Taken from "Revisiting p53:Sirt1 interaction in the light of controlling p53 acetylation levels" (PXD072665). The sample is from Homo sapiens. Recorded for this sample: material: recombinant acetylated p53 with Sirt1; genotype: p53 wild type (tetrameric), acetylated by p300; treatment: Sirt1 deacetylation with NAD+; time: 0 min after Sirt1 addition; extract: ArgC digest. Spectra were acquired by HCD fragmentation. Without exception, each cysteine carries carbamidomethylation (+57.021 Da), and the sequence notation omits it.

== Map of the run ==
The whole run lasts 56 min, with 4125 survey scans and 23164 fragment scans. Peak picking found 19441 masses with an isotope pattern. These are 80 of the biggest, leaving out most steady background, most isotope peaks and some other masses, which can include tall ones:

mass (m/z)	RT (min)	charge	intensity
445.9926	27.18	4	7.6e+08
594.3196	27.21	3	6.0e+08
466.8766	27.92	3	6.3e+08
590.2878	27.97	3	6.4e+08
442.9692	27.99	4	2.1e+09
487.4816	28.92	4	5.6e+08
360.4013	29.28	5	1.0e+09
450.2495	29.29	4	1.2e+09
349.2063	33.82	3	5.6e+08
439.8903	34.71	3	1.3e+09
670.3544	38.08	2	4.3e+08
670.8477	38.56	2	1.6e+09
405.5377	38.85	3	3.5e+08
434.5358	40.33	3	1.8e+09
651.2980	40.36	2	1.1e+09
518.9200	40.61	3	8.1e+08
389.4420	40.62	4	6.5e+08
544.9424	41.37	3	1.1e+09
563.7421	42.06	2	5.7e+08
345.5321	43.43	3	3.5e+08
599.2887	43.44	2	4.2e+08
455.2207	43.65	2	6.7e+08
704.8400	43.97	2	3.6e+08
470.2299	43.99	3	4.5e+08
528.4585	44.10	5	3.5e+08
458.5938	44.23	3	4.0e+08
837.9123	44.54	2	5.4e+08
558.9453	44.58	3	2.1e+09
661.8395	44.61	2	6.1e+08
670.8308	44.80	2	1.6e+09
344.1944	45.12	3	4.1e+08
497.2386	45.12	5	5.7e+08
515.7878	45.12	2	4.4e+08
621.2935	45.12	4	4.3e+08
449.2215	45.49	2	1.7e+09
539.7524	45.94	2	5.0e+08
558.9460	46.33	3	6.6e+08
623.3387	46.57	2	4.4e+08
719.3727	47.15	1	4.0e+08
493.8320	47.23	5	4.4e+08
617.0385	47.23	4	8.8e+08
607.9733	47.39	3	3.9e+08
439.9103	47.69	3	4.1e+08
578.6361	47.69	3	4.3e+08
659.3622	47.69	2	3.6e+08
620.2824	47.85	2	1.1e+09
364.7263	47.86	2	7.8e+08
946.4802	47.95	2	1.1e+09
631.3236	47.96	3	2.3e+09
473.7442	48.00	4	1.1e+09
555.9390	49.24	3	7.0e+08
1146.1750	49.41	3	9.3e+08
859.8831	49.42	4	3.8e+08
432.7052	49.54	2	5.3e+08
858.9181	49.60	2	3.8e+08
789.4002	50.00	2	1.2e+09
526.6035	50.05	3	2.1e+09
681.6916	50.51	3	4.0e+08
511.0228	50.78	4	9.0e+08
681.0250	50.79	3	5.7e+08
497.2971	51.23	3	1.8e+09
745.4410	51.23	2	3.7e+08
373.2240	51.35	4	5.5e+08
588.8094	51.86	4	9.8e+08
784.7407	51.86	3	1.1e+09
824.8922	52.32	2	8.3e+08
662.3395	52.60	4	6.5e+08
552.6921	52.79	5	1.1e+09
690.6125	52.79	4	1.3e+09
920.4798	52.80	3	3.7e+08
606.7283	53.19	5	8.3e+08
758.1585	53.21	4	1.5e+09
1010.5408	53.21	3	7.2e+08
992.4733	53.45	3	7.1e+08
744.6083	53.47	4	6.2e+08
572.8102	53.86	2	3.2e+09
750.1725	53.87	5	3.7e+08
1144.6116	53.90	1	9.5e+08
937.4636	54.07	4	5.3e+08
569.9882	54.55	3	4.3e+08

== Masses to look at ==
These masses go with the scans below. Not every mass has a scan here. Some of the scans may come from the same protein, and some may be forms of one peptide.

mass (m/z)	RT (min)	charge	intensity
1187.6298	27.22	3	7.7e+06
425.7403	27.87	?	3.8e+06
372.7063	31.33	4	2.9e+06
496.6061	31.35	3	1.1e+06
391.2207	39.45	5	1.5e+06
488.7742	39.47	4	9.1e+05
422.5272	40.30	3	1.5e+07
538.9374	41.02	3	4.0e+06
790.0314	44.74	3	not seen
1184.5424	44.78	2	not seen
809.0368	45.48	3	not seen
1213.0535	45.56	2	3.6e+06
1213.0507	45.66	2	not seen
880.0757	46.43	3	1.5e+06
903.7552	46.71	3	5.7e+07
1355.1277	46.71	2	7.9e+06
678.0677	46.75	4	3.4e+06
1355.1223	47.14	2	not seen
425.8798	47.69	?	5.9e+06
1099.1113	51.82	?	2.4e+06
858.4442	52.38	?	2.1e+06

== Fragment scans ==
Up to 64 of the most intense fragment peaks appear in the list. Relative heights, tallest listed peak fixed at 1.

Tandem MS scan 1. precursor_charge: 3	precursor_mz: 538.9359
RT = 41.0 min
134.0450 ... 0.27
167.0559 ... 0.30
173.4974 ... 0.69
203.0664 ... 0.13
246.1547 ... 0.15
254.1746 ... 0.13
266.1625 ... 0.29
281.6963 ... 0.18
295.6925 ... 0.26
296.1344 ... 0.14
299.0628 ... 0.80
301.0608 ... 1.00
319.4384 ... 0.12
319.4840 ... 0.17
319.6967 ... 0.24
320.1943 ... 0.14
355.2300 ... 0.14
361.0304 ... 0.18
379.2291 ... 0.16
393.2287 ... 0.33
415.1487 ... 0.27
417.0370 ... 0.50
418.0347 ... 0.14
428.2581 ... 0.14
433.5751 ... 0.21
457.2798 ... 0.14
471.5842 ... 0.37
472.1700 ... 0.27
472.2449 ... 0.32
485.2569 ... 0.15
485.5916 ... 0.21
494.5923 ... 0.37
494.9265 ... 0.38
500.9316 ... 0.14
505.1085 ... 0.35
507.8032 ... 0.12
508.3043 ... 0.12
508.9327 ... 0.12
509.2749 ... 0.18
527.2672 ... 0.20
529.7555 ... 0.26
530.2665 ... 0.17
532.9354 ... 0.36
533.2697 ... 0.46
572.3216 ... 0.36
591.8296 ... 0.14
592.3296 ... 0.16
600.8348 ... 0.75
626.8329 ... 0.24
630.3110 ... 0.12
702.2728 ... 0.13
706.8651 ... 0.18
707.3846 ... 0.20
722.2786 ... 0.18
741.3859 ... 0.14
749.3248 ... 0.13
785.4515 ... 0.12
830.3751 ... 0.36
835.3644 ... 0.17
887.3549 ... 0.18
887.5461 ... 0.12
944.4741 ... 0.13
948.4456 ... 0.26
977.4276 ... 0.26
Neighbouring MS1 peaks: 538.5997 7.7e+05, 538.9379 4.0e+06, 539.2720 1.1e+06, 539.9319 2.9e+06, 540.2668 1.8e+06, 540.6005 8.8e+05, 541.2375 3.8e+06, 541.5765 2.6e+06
Peak assignments: no assignments
Match: unknown

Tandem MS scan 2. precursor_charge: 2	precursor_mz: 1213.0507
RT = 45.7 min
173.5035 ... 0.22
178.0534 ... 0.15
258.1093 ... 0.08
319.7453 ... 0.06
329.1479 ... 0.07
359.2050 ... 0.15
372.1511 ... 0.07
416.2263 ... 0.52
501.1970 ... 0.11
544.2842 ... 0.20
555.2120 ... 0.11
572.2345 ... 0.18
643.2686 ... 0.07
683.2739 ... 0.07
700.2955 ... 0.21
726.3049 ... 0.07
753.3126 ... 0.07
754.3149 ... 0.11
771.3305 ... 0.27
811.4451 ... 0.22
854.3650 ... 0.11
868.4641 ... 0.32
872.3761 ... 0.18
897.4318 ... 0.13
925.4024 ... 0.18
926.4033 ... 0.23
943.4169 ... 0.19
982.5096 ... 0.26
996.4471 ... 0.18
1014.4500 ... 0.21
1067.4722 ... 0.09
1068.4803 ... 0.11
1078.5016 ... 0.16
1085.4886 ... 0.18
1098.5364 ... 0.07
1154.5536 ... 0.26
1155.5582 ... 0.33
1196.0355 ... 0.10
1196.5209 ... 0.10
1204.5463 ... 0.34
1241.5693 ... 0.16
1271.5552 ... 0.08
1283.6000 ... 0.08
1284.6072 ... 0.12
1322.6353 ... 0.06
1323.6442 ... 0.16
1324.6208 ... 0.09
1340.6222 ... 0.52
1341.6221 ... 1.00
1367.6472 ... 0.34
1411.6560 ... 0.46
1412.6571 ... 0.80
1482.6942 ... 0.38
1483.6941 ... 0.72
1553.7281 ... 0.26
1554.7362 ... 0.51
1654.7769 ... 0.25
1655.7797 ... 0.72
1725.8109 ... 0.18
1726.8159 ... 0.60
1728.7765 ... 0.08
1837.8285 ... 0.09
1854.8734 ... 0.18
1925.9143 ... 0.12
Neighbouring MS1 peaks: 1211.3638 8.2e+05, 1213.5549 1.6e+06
Peak assignments: 359.2050: y3 | 416.2263: y4 | 544.2842: y5 | 811.4451: y8 | 868.4641: y9 | 982.5096: y10 | 1154.5536: y12 | 1283.6000: y13 | 1340.6222: y14 | 1411.6560: y15 | 1482.6942: y16 | 1553.7281: y17 | 1654.7769: y18 | 1725.8109: y19 | 372.1511: b4 | 501.1970: b5 | 572.2345: b6 | 700.2955: b7 | 771.3305: b8 | 872.3761: b9 | 943.4169: b10 | 1014.4500: b11 | 1085.4886: b12 | 1271.5552: b14 | 555.2120: b6-NH3 | 753.3126: b8-H2O | 854.3650: b9-H2O | 925.4024: b10-H2O | 996.4471: b11-H2O | 1067.4722: b12-H2O | 1204.5463: prec-NH3²⁺ | 258.1093: int. EQ | 329.1479: int. QEA | 1068.4803: b12-H2O 13C | 1155.5582: y12 13C | 1284.6072: y13 13C | 1412.6571: y15 13C
Match: GGEQEAQATAAAGEGDNGPGLQGPSR (0.99)
Source protein: NAD-dependent protein deacetylase sirtuin-1 (SIRT1, Q96EB6)

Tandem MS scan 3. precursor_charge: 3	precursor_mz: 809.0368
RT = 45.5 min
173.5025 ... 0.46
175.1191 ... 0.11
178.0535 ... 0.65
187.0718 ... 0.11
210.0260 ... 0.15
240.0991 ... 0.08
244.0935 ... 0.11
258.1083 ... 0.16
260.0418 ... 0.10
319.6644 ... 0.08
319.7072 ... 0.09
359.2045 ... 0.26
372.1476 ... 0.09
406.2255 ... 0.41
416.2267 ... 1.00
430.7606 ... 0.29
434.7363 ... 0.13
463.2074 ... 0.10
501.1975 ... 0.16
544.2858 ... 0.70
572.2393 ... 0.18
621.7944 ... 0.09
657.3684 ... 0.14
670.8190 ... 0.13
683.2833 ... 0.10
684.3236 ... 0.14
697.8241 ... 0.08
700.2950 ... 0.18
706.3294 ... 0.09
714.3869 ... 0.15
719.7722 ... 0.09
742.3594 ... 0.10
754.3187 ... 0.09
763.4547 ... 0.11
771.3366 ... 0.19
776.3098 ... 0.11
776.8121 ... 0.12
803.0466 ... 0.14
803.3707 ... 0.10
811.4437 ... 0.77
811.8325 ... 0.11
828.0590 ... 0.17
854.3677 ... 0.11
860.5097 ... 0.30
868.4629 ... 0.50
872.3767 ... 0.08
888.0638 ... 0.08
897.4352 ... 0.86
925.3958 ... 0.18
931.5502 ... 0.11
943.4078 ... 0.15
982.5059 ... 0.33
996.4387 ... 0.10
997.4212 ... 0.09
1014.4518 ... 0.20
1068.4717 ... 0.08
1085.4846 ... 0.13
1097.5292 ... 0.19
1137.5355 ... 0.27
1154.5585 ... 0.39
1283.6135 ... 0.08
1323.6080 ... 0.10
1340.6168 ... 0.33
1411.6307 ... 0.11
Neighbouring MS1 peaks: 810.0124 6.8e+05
Same neutral mass as scan 2, in a different charge state and at about the same time. Shared peaks include that scan's y4, y5, y8, y9, y10, y12, y13 and y14.
Peak assignments: 175.1191: y1 | 359.2045: y3 | 416.2267: y4 | 544.2858: y5 | 657.3684: y6 | 714.3869: y7 | 811.4437: y8 | 406.2255: y8²⁺ | 868.4629: y9 | 434.7363: y9²⁺ | 982.5059: y10 | 1097.5292: y11 | 1154.5585: y12 | 1283.6135: y13 | 1340.6168: y14 | 670.8190: y14²⁺ | 706.3294: y15²⁺ | 244.0935: b3 | 372.1476: b4 | 501.1975: b5 | 572.2393: b6 | 700.2950: b7 | 771.3366: b8 | 872.3767: b9 | 943.4078: b10 | 1014.4518: b11 | 1085.4846: b12 | 1137.5355: y12-NH3 | 1323.6080: y14-NH3 | 697.8241: y15-NH3²⁺ | 854.3677: b9-H2O | 925.3958: b10-H2O | 996.4387: b11-H2O | 997.4212: b11-NH3 | 1068.4717: b12-NH3 | 803.0466: prec-H2O³⁺ | 803.3707: prec-NH3³⁺ | 187.0718: int. GE | 240.0991: int. EQ-H2O | 258.1083: int. EQ
Match: GGEQEAQATAAAGEGDNGPGLQGPSR (0.99)
Source protein: NAD-dependent protein deacetylase sirtuin-1 (SIRT1, Q96EB6)

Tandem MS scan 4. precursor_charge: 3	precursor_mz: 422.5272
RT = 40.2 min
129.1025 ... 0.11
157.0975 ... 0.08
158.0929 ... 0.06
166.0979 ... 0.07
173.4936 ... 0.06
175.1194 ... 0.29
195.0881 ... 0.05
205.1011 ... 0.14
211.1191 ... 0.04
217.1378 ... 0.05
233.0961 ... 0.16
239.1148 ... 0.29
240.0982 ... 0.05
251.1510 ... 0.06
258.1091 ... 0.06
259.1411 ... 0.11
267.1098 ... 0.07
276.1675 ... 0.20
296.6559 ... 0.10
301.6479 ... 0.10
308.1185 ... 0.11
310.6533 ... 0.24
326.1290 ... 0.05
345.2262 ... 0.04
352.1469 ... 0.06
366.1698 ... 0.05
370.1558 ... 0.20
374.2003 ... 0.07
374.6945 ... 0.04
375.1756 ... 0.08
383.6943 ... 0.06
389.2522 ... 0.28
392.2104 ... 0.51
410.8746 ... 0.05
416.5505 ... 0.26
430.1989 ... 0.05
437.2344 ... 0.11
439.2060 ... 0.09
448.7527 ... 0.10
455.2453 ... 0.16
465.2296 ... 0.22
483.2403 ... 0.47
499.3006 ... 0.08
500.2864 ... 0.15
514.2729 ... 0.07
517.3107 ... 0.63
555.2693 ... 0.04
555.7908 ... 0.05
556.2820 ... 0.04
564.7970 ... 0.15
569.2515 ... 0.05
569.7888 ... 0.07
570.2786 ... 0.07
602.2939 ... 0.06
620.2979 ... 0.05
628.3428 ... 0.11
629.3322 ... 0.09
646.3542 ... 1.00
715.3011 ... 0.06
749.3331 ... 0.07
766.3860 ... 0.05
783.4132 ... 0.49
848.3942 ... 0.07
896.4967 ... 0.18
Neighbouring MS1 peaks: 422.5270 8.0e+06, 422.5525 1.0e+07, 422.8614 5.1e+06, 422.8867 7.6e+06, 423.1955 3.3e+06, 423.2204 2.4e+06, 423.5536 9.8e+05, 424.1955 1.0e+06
Peak assignments: no assignments
Match: none found

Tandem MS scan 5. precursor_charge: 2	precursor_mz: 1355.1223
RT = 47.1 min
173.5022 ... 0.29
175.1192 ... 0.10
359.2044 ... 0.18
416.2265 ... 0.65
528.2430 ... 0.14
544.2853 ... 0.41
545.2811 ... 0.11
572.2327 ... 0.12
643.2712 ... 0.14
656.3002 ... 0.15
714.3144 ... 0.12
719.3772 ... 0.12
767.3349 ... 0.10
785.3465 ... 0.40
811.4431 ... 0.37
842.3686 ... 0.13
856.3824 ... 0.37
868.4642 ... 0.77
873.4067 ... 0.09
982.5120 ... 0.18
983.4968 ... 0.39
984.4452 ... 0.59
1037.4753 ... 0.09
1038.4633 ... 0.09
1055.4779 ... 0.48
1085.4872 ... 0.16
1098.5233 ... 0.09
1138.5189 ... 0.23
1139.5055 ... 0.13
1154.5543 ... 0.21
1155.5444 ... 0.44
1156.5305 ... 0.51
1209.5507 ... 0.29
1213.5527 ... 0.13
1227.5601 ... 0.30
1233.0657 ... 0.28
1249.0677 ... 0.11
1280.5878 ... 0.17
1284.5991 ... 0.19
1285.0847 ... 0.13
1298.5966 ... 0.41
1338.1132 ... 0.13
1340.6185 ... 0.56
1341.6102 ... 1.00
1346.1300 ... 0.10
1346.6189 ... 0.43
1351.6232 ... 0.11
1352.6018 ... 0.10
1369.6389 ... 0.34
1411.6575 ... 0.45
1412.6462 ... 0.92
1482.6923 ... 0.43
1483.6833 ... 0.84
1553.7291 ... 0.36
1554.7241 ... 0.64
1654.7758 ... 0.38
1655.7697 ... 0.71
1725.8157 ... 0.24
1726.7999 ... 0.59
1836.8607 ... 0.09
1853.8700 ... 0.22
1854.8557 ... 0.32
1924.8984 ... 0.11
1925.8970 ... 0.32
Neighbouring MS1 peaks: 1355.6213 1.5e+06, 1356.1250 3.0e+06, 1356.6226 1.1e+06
Against scan 3, the neutral mass is about 284.14 Da heavier. Recurring here: scan 3's y3, y4, y5, y8, y9, y10, y12 and y14. Moved by the same mass: scan 3's b3 to 528.2430 (b7 here), b4 to 656.3002 (b8 here), b5 to 785.3465 (b9 here), b6 to 856.3824 (b10 here), b7 to 984.4452 (b11 here).
Peak assignments: 175.1192: y1 | 359.2044: y3 | 416.2265: y4 | 544.2853: y5 | 811.4431: y8 | 868.4642: y9 | 982.5120: y10 | 1154.5543: y12 | 1340.6185: y14 | 1411.6575: y15 | 1482.6923: y16 | 1553.7291: y17 | 1654.7758: y18 | 1725.8157: y19 | 1853.8700: y20 | 1924.8984: y21 | 528.2430: b7 | 656.3002: b8 | 785.3465: b9 | 856.3824: b10 | 984.4452: b11 | 1055.4779: b12 | 1156.5305: b13 | 1227.5601: b14 | 1298.5966: b15 | 1369.6389: b16 | 1836.8607: y20-NH3 | 767.3349: b9-H2O | 1037.4753: b12-H2O | 1138.5189: b13-H2O | 1139.5055: b13-NH3 | 1209.5507: b14-H2O | 1280.5878: b15-H2O | 1351.6232: b16-H2O | 1352.6018: b16-NH3 | 1346.1300: prec-H2O²⁺ | 1346.6189: prec-NH3²⁺ | 1554.7241: y17 13C | 1655.7697: y18 13C
Match: AAAAGGEQEAQATAAAGEGDNGPGLQGPSR (0.99)
Source protein: NAD-dependent protein deacetylase sirtuin-1 (SIRT1, Q96EB6)

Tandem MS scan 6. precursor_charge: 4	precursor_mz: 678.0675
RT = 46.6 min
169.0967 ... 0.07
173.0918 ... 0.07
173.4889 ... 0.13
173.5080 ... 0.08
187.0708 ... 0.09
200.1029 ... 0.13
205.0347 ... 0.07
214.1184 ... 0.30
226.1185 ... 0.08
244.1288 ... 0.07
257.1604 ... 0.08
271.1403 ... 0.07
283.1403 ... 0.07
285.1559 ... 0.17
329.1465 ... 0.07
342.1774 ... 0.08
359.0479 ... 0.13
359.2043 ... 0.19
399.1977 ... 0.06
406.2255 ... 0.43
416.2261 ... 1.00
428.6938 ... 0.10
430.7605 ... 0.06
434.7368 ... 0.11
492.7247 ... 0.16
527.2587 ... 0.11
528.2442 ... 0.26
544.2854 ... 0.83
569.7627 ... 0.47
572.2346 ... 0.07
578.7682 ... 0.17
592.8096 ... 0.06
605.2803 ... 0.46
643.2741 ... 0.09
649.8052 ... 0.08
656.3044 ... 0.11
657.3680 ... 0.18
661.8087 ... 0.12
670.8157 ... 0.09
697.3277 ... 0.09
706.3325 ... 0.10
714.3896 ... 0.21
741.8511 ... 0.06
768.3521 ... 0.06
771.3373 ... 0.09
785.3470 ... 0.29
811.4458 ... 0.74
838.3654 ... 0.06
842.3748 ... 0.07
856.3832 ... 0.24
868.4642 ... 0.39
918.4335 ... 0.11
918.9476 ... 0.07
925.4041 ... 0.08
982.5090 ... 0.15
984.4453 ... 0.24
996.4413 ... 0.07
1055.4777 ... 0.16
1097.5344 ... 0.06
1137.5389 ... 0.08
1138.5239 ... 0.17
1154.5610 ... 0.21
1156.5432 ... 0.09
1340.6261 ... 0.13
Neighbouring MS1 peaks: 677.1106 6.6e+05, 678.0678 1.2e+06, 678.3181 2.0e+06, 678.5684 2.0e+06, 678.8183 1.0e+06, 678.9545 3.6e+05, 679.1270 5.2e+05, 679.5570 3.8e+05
Same neutral mass as scan 5, in a different charge state and at about the same time. Shared peaks include that scan's y3, y4, y5, y8, y9, y10, y12 and y14.
Peak assignments: 359.2043: y3 | 416.2261: y4 | 544.2854: y5 | 657.3680: y6 | 714.3896: y7 | 811.4458: y8 | 406.2255: y8²⁺ | 868.4642: y9 | 434.7368: y9²⁺ | 982.5090: y10 | 1097.5344: y11 | 1154.5610: y12 | 1340.6261: y14 | 670.8157: y14²⁺ | 706.3325: y15²⁺ | 741.8511: y16²⁺ | 214.1184: b3 | 285.1559: b4 | 342.1774: b5 | 399.1977: b6 | 528.2442: b7 | 656.3044: b8 | 785.3470: b9 | 856.3832: b10 | 984.4453: b11 | 1055.4777: b12 | 200.1029: y4-NH3²⁺ | 527.2587: y5-NH3 | 1137.5389: y12-NH3 | 661.8087: y14-H2O²⁺ | 697.3277: y15-H2O²⁺ | 918.4335: y20-H2O²⁺ | 838.3654: b10-H2O | 1138.5239: b13-H2O | 257.1604: a4 | 173.0918: int. AT | 187.0708: int. GE | 226.1185: int. ATA-H2O | 244.1288: int. ATA | 271.1403: int. AQA | 283.1403: int. QGP | 329.1465: int. QEA
Match: AAAAGGEQEAQATAAAGEGDNGPGLQGPSR (0.99)
Source protein: NAD-dependent protein deacetylase sirtuin-1 (SIRT1, Q96EB6)

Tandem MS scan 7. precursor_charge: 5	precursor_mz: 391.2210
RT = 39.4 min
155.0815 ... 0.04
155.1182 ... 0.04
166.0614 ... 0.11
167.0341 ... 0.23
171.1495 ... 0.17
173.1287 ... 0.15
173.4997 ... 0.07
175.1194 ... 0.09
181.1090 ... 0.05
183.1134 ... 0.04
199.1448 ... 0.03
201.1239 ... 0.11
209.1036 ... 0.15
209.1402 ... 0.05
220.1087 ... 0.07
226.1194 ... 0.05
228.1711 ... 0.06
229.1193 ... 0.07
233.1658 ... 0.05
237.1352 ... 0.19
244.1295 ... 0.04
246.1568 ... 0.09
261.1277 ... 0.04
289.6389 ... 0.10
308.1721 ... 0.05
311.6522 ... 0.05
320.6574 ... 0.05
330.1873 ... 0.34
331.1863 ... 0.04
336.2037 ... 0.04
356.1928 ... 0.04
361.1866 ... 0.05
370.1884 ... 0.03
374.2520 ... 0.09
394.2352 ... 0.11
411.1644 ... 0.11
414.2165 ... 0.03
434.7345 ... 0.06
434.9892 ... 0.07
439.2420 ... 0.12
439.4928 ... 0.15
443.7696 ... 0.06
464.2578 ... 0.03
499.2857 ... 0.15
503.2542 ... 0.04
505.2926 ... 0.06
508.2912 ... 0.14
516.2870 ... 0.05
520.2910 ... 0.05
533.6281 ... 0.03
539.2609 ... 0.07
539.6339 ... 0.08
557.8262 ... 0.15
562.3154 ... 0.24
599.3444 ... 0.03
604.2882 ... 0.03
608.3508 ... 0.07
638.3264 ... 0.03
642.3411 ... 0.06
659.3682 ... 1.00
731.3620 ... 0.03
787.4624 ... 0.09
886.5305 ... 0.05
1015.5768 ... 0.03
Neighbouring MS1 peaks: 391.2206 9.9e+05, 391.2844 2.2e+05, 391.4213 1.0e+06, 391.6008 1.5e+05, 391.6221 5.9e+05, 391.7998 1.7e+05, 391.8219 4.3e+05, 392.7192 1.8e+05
Peak assignments: 175.1194: y1 | 246.1568: y2 | 374.2520: y3 | 505.2926: y4 | 562.3154: y5 | 659.3682: y6 | 330.1873: y6²⁺ | 787.4624: y7 | 394.2352: y7²⁺ | 886.5305: y8 | 443.7696: y8²⁺ | 1015.5768: y9 | 508.2912: y9²⁺ | 557.8262: y10²⁺ | 608.3508: y11²⁺ | 539.6339: y15³⁺ | 199.1448: b2 | 336.2037: b3 | 356.1928: b10³⁺ | 464.2578: b13³⁺ | 642.3411: y6-NH3 | 499.2857: y9-H2O²⁺ | 599.3444: y11-H2O²⁺ | 171.1495: a2 | 155.0815: int. PG | 173.1287: int. TV-CO | 181.1090: int. HA-CO | 183.1134: int. TV-H2O | 201.1239: int. TV | 209.1036: int. HA | 209.1402: int. VH-CO | 228.1711: int. VK | 229.1193: int. VE | 237.1352: int. VH | 244.1295: int. DK | 308.1721: int. VHA | 411.1644: int. HASD | 414.2165: int. KPGM
Match: VVHASDKTVEVKPGMKAR (0.99)
Source protein: Histone acetyltransferase p300 (EP300, Q09472)

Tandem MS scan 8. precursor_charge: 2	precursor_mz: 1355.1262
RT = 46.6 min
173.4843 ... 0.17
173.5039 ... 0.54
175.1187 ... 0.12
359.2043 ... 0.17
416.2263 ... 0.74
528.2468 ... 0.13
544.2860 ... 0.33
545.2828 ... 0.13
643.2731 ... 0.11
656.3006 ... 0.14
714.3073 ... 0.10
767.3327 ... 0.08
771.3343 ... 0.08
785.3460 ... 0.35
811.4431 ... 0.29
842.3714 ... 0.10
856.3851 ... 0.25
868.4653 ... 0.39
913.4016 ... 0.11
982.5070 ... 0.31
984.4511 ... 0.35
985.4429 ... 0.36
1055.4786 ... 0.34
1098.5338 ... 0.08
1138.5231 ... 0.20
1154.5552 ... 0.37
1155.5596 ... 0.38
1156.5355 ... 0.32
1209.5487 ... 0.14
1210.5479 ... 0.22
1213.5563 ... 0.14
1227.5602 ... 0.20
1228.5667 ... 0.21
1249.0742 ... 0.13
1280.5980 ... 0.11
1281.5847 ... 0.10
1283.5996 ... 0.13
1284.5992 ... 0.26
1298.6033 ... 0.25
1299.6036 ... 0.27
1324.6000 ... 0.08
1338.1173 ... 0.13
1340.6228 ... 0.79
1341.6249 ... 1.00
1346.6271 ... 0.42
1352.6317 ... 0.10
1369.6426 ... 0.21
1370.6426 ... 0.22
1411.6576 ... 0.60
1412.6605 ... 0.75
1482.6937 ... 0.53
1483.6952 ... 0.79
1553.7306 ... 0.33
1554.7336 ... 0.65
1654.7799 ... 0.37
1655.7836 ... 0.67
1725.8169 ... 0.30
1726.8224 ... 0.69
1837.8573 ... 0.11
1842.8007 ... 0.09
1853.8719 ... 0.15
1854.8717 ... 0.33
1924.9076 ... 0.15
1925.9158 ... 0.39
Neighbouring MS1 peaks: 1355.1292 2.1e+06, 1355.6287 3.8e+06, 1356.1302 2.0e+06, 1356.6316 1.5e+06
The same neutral mass as scan 6, in a different charge state and at about the same time. Shared peaks include that scan's y3, y4, y5, y8, y9, y10, y12 and y14.
Peak assignments: 175.1187: y1 | 359.2043: y3 | 416.2263: y4 | 544.2860: y5 | 811.4431: y8 | 868.4653: y9 | 982.5070: y10 | 1154.5552: y12 | 1283.5996: y13 | 1340.6228: y14 | 1411.6576: y15 | 1482.6937: y16 | 1553.7306: y17 | 1654.7799: y18 | 1725.8169: y19 | 1853.8719: y20 | 1924.9076: y21 | 528.2468: b7 | 656.3006: b8 | 785.3460: b9 | 856.3851: b10 | 1055.4786: b12 | 1227.5602: b14 | 1298.6033: b15 | 1369.6426: b16 | 767.3327: b9-H2O | 1138.5231: b13-H2O | 1209.5487: b14-H2O | 1280.5980: b15-H2O | 1346.6271: prec-NH3²⁺ | 1155.5596: y12 13C | 1210.5479: b14-H2O 13C | 1228.5667: b14 13C | 1299.6036: b15 13C | 1341.6249: y14 13C | 1370.6426: b16 13C | 1412.6605: y15 13C | 1483.6952: y16 13C | 1655.7836: y18 13C
Match: AAAAGGEQEAQATAAAGEGDNGPGLQGPSR (0.99)
Source protein: NAD-dependent protein deacetylase sirtuin-1 (SIRT1, Q96EB6)

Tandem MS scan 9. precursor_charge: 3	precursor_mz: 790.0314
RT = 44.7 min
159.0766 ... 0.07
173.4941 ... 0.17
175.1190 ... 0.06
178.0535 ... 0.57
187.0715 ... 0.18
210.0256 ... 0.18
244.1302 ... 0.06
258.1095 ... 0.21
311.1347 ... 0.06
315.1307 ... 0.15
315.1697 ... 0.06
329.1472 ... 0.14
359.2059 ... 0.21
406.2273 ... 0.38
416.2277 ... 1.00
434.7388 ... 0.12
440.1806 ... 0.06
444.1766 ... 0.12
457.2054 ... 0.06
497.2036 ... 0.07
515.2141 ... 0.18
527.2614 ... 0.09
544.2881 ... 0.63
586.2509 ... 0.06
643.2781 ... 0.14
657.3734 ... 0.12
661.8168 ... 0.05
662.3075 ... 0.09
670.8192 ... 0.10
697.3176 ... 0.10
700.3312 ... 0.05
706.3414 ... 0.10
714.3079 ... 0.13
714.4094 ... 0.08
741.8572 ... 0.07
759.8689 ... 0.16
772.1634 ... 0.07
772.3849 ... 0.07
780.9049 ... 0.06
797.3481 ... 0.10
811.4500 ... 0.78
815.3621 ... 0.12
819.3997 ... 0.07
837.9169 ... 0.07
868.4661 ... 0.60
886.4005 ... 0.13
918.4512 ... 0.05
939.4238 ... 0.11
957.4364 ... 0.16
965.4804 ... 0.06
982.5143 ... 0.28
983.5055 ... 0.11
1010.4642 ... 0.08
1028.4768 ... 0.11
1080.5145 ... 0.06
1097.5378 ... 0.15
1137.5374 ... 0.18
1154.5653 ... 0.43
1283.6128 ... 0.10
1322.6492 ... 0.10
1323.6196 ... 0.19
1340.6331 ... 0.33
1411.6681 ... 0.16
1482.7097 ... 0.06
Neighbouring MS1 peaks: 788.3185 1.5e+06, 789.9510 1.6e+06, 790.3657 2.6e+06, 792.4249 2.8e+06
Relative to scan 2, the neutral mass is about 57.01 Da lighter. Shared peaks include scan 2's y8, y9, y10, y12, y13, y14, y15 and y16. Shifted by that mass: that scan's b4 to 315.1307 (b3 here), b5 to 444.1766 (b4 here), b6 to 515.2141 (b5 here), b7 to 643.2781 (b6 here), b8 to 714.3079 (b7 here).
Peak assignments: 175.1190: y1 | 359.2059: y3 | 416.2277: y4 | 544.2881: y5 | 657.3734: y6 | 811.4500: y8 | 406.2273: y8²⁺ | 868.4661: y9 | 434.7388: y9²⁺ | 982.5143: y10 | 1097.5378: y11 | 1154.5653: y12 | 1283.6128: y13 | 1340.6331: y14 | 670.8192: y14²⁺ | 1411.6681: y15 | 706.3414: y15²⁺ | 1482.7097: y16 | 741.8572: y16²⁺ | 187.0715: b2 | 315.1307: b3 | 444.1766: b4 | 515.2141: b5 | 643.2781: b6 | 714.3079: b7 | 815.3621: b8 | 886.4005: b9 | 957.4364: b10 | 1028.4768: b11 | 527.2614: y5-NH3 | 965.4804: y10-NH3 | 1080.5145: y11-NH3 | 1137.5374: y12-NH3 | 1323.6196: y14-NH3 | 661.8168: y14-H2O²⁺ | 662.3075: y14-NH3²⁺ | 819.3997: y18-NH3²⁺ | 918.4512: y20-H2O²⁺ | 497.2036: b5-H2O | 797.3481: b8-H2O | 939.4238: b10-H2O | 1010.4642: b11-H2O | 159.0766: a2 | 244.1302: int. ATA | 258.1095: int. EQ | 315.1697: int. ATAA | 329.1472: int. QEA | 457.2054: int. QEAQ
Match: GEQEAQATAAAGEGDNGPGLQGPSR (0.99)
Source protein: NAD-dependent protein deacetylase sirtuin-1 (SIRT1, Q96EB6)

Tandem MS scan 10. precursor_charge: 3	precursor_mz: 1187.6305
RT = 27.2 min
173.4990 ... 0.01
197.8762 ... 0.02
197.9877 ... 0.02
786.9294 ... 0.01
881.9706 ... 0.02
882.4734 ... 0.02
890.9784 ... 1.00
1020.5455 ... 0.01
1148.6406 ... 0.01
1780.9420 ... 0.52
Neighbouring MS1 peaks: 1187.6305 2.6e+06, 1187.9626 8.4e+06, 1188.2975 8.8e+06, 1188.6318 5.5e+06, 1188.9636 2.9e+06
Peak assignments: 1148.6406: b10 | 1780.9420: b15 | 890.9784: b15²⁺ | 882.4734: y14-NH3²⁺ | 881.9706: b15-H2O²⁺
Match: HTRPQVSSVRLM[Oxidation]ERSIHSARYIFVENLYR (0.35)
Source protein: Thymidine kinase 2, mitochondrial (TK2, O00142), if the peptide is right

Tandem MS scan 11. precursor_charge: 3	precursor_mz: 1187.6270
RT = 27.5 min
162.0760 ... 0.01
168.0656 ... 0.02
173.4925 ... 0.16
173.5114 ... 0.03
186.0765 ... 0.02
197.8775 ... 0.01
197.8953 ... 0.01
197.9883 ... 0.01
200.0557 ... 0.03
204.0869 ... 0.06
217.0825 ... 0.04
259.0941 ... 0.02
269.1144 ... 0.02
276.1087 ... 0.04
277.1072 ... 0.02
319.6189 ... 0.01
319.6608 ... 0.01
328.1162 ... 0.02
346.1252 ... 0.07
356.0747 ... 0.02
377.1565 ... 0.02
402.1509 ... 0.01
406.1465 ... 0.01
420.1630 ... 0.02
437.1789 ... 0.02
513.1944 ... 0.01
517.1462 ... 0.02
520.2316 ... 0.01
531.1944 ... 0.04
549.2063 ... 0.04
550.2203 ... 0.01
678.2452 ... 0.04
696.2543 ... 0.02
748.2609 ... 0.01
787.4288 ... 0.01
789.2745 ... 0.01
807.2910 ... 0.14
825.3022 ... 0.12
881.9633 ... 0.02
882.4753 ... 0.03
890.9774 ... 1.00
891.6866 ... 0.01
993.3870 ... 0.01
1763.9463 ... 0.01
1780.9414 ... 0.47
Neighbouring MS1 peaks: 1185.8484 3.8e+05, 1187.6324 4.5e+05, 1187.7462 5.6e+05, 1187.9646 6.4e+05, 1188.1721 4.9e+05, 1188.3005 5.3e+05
Peak assignments: no assignments
Match: unassigned

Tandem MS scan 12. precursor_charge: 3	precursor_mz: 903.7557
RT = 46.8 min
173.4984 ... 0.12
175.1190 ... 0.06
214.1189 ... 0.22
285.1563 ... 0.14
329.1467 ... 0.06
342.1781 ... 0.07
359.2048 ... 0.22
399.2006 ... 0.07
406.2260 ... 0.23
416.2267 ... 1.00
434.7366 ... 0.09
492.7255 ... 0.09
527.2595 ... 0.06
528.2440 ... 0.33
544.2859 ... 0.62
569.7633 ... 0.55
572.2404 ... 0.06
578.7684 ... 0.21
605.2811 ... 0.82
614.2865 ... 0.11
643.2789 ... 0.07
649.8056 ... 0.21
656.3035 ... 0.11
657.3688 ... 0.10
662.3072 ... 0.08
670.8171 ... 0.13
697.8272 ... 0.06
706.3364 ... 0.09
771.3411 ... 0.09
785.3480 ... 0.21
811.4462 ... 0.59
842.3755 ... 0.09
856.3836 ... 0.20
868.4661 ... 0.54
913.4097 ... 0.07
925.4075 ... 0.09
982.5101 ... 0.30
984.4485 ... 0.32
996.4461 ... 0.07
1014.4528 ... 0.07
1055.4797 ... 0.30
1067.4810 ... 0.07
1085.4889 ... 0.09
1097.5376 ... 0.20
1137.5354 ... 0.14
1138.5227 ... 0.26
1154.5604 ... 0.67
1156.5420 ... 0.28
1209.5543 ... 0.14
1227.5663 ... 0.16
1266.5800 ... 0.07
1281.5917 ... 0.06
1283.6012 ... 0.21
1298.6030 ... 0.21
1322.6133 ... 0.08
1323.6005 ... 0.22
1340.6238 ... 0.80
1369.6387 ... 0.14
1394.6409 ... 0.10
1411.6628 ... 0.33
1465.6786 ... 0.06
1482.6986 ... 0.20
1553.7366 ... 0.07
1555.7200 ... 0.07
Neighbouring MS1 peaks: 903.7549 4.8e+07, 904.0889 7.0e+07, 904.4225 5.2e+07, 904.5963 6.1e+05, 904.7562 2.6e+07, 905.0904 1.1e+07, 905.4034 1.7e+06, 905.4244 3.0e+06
The same neutral mass as scan 6, in a different charge state and at about the same time. Recurring here: scan 6's y9, y9²⁺, y10, y11, y12, y14, y14²⁺ and y15²⁺.
Peak assignments: 175.1190: y1 | 359.2048: y3 | 416.2267: y4 | 544.2859: y5 | 657.3688: y6 | 811.4462: y8 | 406.2260: y8²⁺ | 868.4661: y9 | 434.7366: y9²⁺ | 982.5101: y10 | 1097.5376: y11 | 1154.5604: y12 | 1283.6012: y13 | 1340.6238: y14 | 670.8171: y14²⁺ | 1411.6628: y15 | 706.3364: y15²⁺ | 1482.6986: y16 | 1553.7366: y17 | 214.1189: b3 | 285.1563: b4 | 342.1781: b5 | 399.2006: b6 | 528.2440: b7 | 656.3035: b8 | 785.3480: b9 | 856.3836: b10 | 984.4485: b11 | 1055.4797: b12 | 1227.5663: b14 | 1298.6030: b15 | 1369.6387: b16 | 527.2595: y5-NH3 | 1137.5354: y12-NH3 | 1266.5800: y13-NH3 | 1322.6133: y14-H2O | 1323.6005: y14-NH3 | 662.3072: y14-NH3²⁺ | 1394.6409: y15-NH3 | 697.8272: y15-NH3²⁺ | 1465.6786: y16-NH3 | 1138.5227: b13-H2O | 1209.5543: b14-H2O | 329.1467: int. QEA
Match: AAAAGGEQEAQATAAAGEGDNGPGLQGPSR (0.99)
Source protein: NAD-dependent protein deacetylase sirtuin-1 (SIRT1, Q96EB6)

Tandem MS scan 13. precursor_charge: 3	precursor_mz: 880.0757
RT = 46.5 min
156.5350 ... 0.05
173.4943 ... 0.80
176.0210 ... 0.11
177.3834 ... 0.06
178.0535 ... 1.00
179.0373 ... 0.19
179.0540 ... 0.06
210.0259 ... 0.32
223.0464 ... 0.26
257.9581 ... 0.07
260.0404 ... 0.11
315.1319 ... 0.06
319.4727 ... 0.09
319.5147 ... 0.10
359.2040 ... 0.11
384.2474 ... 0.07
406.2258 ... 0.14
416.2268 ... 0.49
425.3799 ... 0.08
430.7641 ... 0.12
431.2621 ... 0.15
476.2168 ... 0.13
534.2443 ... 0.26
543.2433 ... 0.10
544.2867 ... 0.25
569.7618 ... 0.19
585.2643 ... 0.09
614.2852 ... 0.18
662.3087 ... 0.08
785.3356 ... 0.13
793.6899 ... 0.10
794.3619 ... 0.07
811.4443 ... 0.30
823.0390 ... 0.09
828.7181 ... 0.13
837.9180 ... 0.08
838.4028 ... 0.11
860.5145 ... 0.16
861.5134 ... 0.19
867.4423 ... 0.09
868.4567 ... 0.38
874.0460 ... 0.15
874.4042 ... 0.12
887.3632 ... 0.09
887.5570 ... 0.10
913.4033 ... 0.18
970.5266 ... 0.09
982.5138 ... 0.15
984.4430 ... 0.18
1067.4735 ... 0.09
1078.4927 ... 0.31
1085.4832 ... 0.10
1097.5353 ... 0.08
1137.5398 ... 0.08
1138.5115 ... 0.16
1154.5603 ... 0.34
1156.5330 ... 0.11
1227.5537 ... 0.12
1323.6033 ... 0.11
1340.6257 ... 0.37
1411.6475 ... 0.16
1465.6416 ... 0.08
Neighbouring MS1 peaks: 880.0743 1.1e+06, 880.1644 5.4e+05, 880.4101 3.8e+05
Against scan 5, the neutral mass is about 71.02 Da lighter. Shared peaks include that scan's y4, y5, y8, y9, y10, y12, y14 and y15. Shifted by that mass: scan 5's b8 to 585.2643 (b7 here), b11 to 913.4033 (b10 here), b12 to 984.4430 (b11 here), b13 to 1085.4832 (b12 here), b14 to 1156.5330 (b13 here).
Peak assignments: 359.2040: y3 | 416.2268: y4 | 544.2867: y5 | 811.4443: y8 | 406.2258: y8²⁺ | 868.4567: y9 | 982.5138: y10 | 1097.5353: y11 | 1154.5603: y12 | 1340.6257: y14 | 1411.6475: y15 | 585.2643: b7 | 785.3356: b9 | 913.4033: b10 | 984.4430: b11 | 1085.4832: b12 | 1156.5330: b13 | 1227.5537: b14 | 1137.5398: y12-NH3 | 1323.6033: y14-NH3 | 662.3087: y14-NH3²⁺ | 1067.4735: b12-H2O | 1138.5115: b13-H2O | 874.4042: prec-NH3³⁺ | 315.1319: int. GEQ
Match: AAAGGEQEAQATAAAGEGDNGPGLQGPSR (0.99)
Source protein: NAD-dependent protein deacetylase sirtuin-1 (SIRT1, Q96EB6)

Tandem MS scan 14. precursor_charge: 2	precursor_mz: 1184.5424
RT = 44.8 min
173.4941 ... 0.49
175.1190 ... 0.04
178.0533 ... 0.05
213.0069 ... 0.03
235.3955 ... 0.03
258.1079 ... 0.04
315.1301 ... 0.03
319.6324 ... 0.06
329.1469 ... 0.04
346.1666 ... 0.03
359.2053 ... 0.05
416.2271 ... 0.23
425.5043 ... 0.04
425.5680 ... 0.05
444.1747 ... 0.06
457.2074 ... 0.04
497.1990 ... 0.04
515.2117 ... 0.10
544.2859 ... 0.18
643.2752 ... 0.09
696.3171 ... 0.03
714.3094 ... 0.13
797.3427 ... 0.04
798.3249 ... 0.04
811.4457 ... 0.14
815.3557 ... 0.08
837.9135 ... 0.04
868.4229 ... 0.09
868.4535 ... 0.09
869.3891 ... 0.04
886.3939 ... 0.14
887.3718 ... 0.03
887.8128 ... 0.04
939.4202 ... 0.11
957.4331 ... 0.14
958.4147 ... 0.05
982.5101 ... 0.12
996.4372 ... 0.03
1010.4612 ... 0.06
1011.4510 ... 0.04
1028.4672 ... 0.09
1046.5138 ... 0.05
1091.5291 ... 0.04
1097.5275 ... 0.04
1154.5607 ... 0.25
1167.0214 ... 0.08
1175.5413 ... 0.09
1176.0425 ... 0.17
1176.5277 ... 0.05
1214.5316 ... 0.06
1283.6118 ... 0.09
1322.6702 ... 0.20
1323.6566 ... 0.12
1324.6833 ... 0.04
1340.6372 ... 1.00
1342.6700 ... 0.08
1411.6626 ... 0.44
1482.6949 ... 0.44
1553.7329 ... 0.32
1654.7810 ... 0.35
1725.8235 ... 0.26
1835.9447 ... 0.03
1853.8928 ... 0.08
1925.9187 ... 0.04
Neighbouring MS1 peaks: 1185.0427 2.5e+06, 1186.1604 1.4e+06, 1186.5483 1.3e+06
The same neutral mass as scan 9, at another charge and at about the same time. The peaks in common include that scan's y8, y10, y11, y12, y13, y14, y15 and y16.
Peak assignments: 175.1190: y1 | 359.2053: y3 | 416.2271: y4 | 544.2859: y5 | 811.4457: y8 | 982.5101: y10 | 1097.5275: y11 | 1154.5607: y12 | 1283.6118: y13 | 1340.6372: y14 | 1411.6626: y15 | 1482.6949: y16 | 1553.7329: y17 | 1654.7810: y18 | 1725.8235: y19 | 1853.8928: y20 | 315.1301: b3 | 444.1747: b4 | 515.2117: b5 | 643.2752: b6 | 714.3094: b7 | 815.3557: b8 | 886.3939: b9 | 957.4331: b10 | 1028.4672: b11 | 1214.5316: b13 | 497.1990: b5-H2O | 797.3427: b8-H2O | 798.3249: b8-NH3 | 939.4202: b10-H2O | 1010.4612: b11-H2O | 1011.4510: b11-NH3 | 1175.5413: prec-H2O²⁺ | 1176.0425: prec-NH3²⁺ | 258.1079: int. EQ | 329.1469: int. QEA | 457.2074: int. QEAQ
Match: GEQEAQATAAAGEGDNGPGLQGPSR (0.99)
Source protein: NAD-dependent protein deacetylase sirtuin-1 (SIRT1, Q96EB6)

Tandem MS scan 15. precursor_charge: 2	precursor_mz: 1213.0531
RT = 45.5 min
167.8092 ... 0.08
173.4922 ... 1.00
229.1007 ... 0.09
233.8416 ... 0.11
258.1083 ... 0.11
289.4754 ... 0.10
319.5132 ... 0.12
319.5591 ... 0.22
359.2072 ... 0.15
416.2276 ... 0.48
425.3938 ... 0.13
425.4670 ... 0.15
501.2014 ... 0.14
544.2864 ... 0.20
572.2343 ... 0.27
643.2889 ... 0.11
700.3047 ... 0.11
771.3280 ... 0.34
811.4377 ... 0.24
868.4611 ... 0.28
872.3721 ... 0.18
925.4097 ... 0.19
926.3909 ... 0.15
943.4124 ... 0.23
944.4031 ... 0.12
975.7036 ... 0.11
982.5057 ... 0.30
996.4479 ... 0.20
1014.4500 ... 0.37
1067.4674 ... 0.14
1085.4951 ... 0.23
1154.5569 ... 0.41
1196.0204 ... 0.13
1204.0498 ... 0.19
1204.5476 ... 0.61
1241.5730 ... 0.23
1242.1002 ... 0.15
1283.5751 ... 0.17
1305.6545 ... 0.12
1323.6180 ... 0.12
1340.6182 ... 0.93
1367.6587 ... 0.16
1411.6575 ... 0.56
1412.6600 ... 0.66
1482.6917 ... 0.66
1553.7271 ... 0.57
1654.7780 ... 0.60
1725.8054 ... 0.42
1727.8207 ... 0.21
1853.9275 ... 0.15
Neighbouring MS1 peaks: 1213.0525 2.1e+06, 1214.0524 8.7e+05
The same neutral mass as scan 3, in a different charge state and at about the same time. Shared peaks include scan 3's y3, y4, y5, y8, y9, y10, y12 and y14.
Peak assignments: 359.2072: y3 | 416.2276: y4 | 544.2864: y5 | 811.4377: y8 | 868.4611: y9 | 982.5057: y10 | 1154.5569: y12 | 1283.5751: y13 | 1340.6182: y14 | 1411.6575: y15 | 1482.6917: y16 | 1553.7271: y17 | 1654.7780: y18 | 1725.8054: y19 | 501.2014: b5 | 572.2343: b6 | 771.3280: b8 | 872.3721: b9 | 943.4124: b10 | 1014.4500: b11 | 1085.4951: b12 | 1323.6180: y14-NH3 | 925.4097: b10-H2O | 926.3909: b10-NH3 | 996.4479: b11-H2O | 1067.4674: b12-H2O | 1204.0498: prec-H2O²⁺ | 1204.5476: prec-NH3²⁺ | 258.1083: int. EQ | 1412.6600: y15 13C
Match: GGEQEAQATAAAGEGDNGPGLQGPSR (0.99)
Source protein: NAD-dependent protein deacetylase sirtuin-1 (SIRT1, Q96EB6)

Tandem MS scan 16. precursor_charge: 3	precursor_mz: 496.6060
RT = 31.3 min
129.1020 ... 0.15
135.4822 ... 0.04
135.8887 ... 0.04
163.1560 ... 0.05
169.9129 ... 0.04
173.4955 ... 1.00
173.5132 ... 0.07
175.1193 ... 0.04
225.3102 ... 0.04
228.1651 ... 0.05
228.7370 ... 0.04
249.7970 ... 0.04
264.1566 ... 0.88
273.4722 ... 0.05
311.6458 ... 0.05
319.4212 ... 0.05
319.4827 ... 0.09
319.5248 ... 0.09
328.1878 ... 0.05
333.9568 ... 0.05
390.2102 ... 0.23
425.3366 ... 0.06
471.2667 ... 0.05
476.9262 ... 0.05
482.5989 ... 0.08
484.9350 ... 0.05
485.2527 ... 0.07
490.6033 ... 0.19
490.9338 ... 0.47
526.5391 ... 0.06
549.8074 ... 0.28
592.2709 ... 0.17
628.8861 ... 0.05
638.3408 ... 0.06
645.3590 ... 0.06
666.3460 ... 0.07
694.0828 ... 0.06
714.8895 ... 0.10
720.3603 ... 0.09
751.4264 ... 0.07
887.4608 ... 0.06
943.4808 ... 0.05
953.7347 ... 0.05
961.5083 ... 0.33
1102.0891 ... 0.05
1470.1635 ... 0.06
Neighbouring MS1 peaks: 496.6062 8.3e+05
Peak assignments: 175.1193: y1 | 390.2102: y3 | 592.2709: y5 | 720.3603: y6 | 961.5083: y8 | 264.1566: b4²⁺ | 328.1878: b5²⁺ | 549.8074: b9²⁺ | 638.3408: b5-NH3 | 751.4264: b6-NH3 | 490.6033: prec-H2O³⁺ | 490.9338: prec-NH3³⁺
Match: RRVDQLKSDQSR (0.98)
Source protein: Keratin, type II cytoskeletal 1 (KRT1, P04264) (or a close relative), a common contaminant

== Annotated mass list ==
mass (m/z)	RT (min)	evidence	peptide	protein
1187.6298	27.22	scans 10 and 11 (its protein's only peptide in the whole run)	HTRPQVSSVRLM[Oxidation]ERSIHSARYIFVENLYR (only a guess)	TK2, if the peptide is right (rests on one peptide)
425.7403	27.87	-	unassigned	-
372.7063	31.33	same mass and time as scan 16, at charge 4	RRVDQLKSDQSR	KRT1 (or a close relative), a contaminant
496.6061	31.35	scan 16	RRVDQLKSDQSR	KRT1 (or a close relative), a contaminant
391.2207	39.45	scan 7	VVHASDKTVEVKPGMKAR	EP300
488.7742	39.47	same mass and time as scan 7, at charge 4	VVHASDKTVEVKPGMKAR	EP300
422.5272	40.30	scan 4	unassigned	-
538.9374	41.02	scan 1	unassigned	-
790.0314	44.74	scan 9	GEQEAQATAAAGEGDNGPGLQGPSR	SIRT1
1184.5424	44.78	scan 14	GEQEAQATAAAGEGDNGPGLQGPSR	SIRT1
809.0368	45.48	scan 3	GGEQEAQATAAAGEGDNGPGLQGPSR	SIRT1
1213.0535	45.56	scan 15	GGEQEAQATAAAGEGDNGPGLQGPSR	SIRT1
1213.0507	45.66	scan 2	GGEQEAQATAAAGEGDNGPGLQGPSR	SIRT1
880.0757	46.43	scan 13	AAAGGEQEAQATAAAGEGDNGPGLQGPSR	SIRT1
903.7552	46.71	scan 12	AAAAGGEQEAQATAAAGEGDNGPGLQGPSR	SIRT1
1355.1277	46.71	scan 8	AAAAGGEQEAQATAAAGEGDNGPGLQGPSR	SIRT1
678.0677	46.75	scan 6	AAAAGGEQEAQATAAAGEGDNGPGLQGPSR	SIRT1
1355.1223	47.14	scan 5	AAAAGGEQEAQATAAAGEGDNGPGLQGPSR	SIRT1
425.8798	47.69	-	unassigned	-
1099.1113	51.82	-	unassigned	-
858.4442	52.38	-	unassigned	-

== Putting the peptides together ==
- Scans 2, 3, 5, 6, 8, 9, 12, 13, 14 and 15: 4 peptides of NAD-dependent protein deacetylase sirtuin-1 (SIRT1, Q96EB6). These scans cover residues 83-112 of its 747 residues.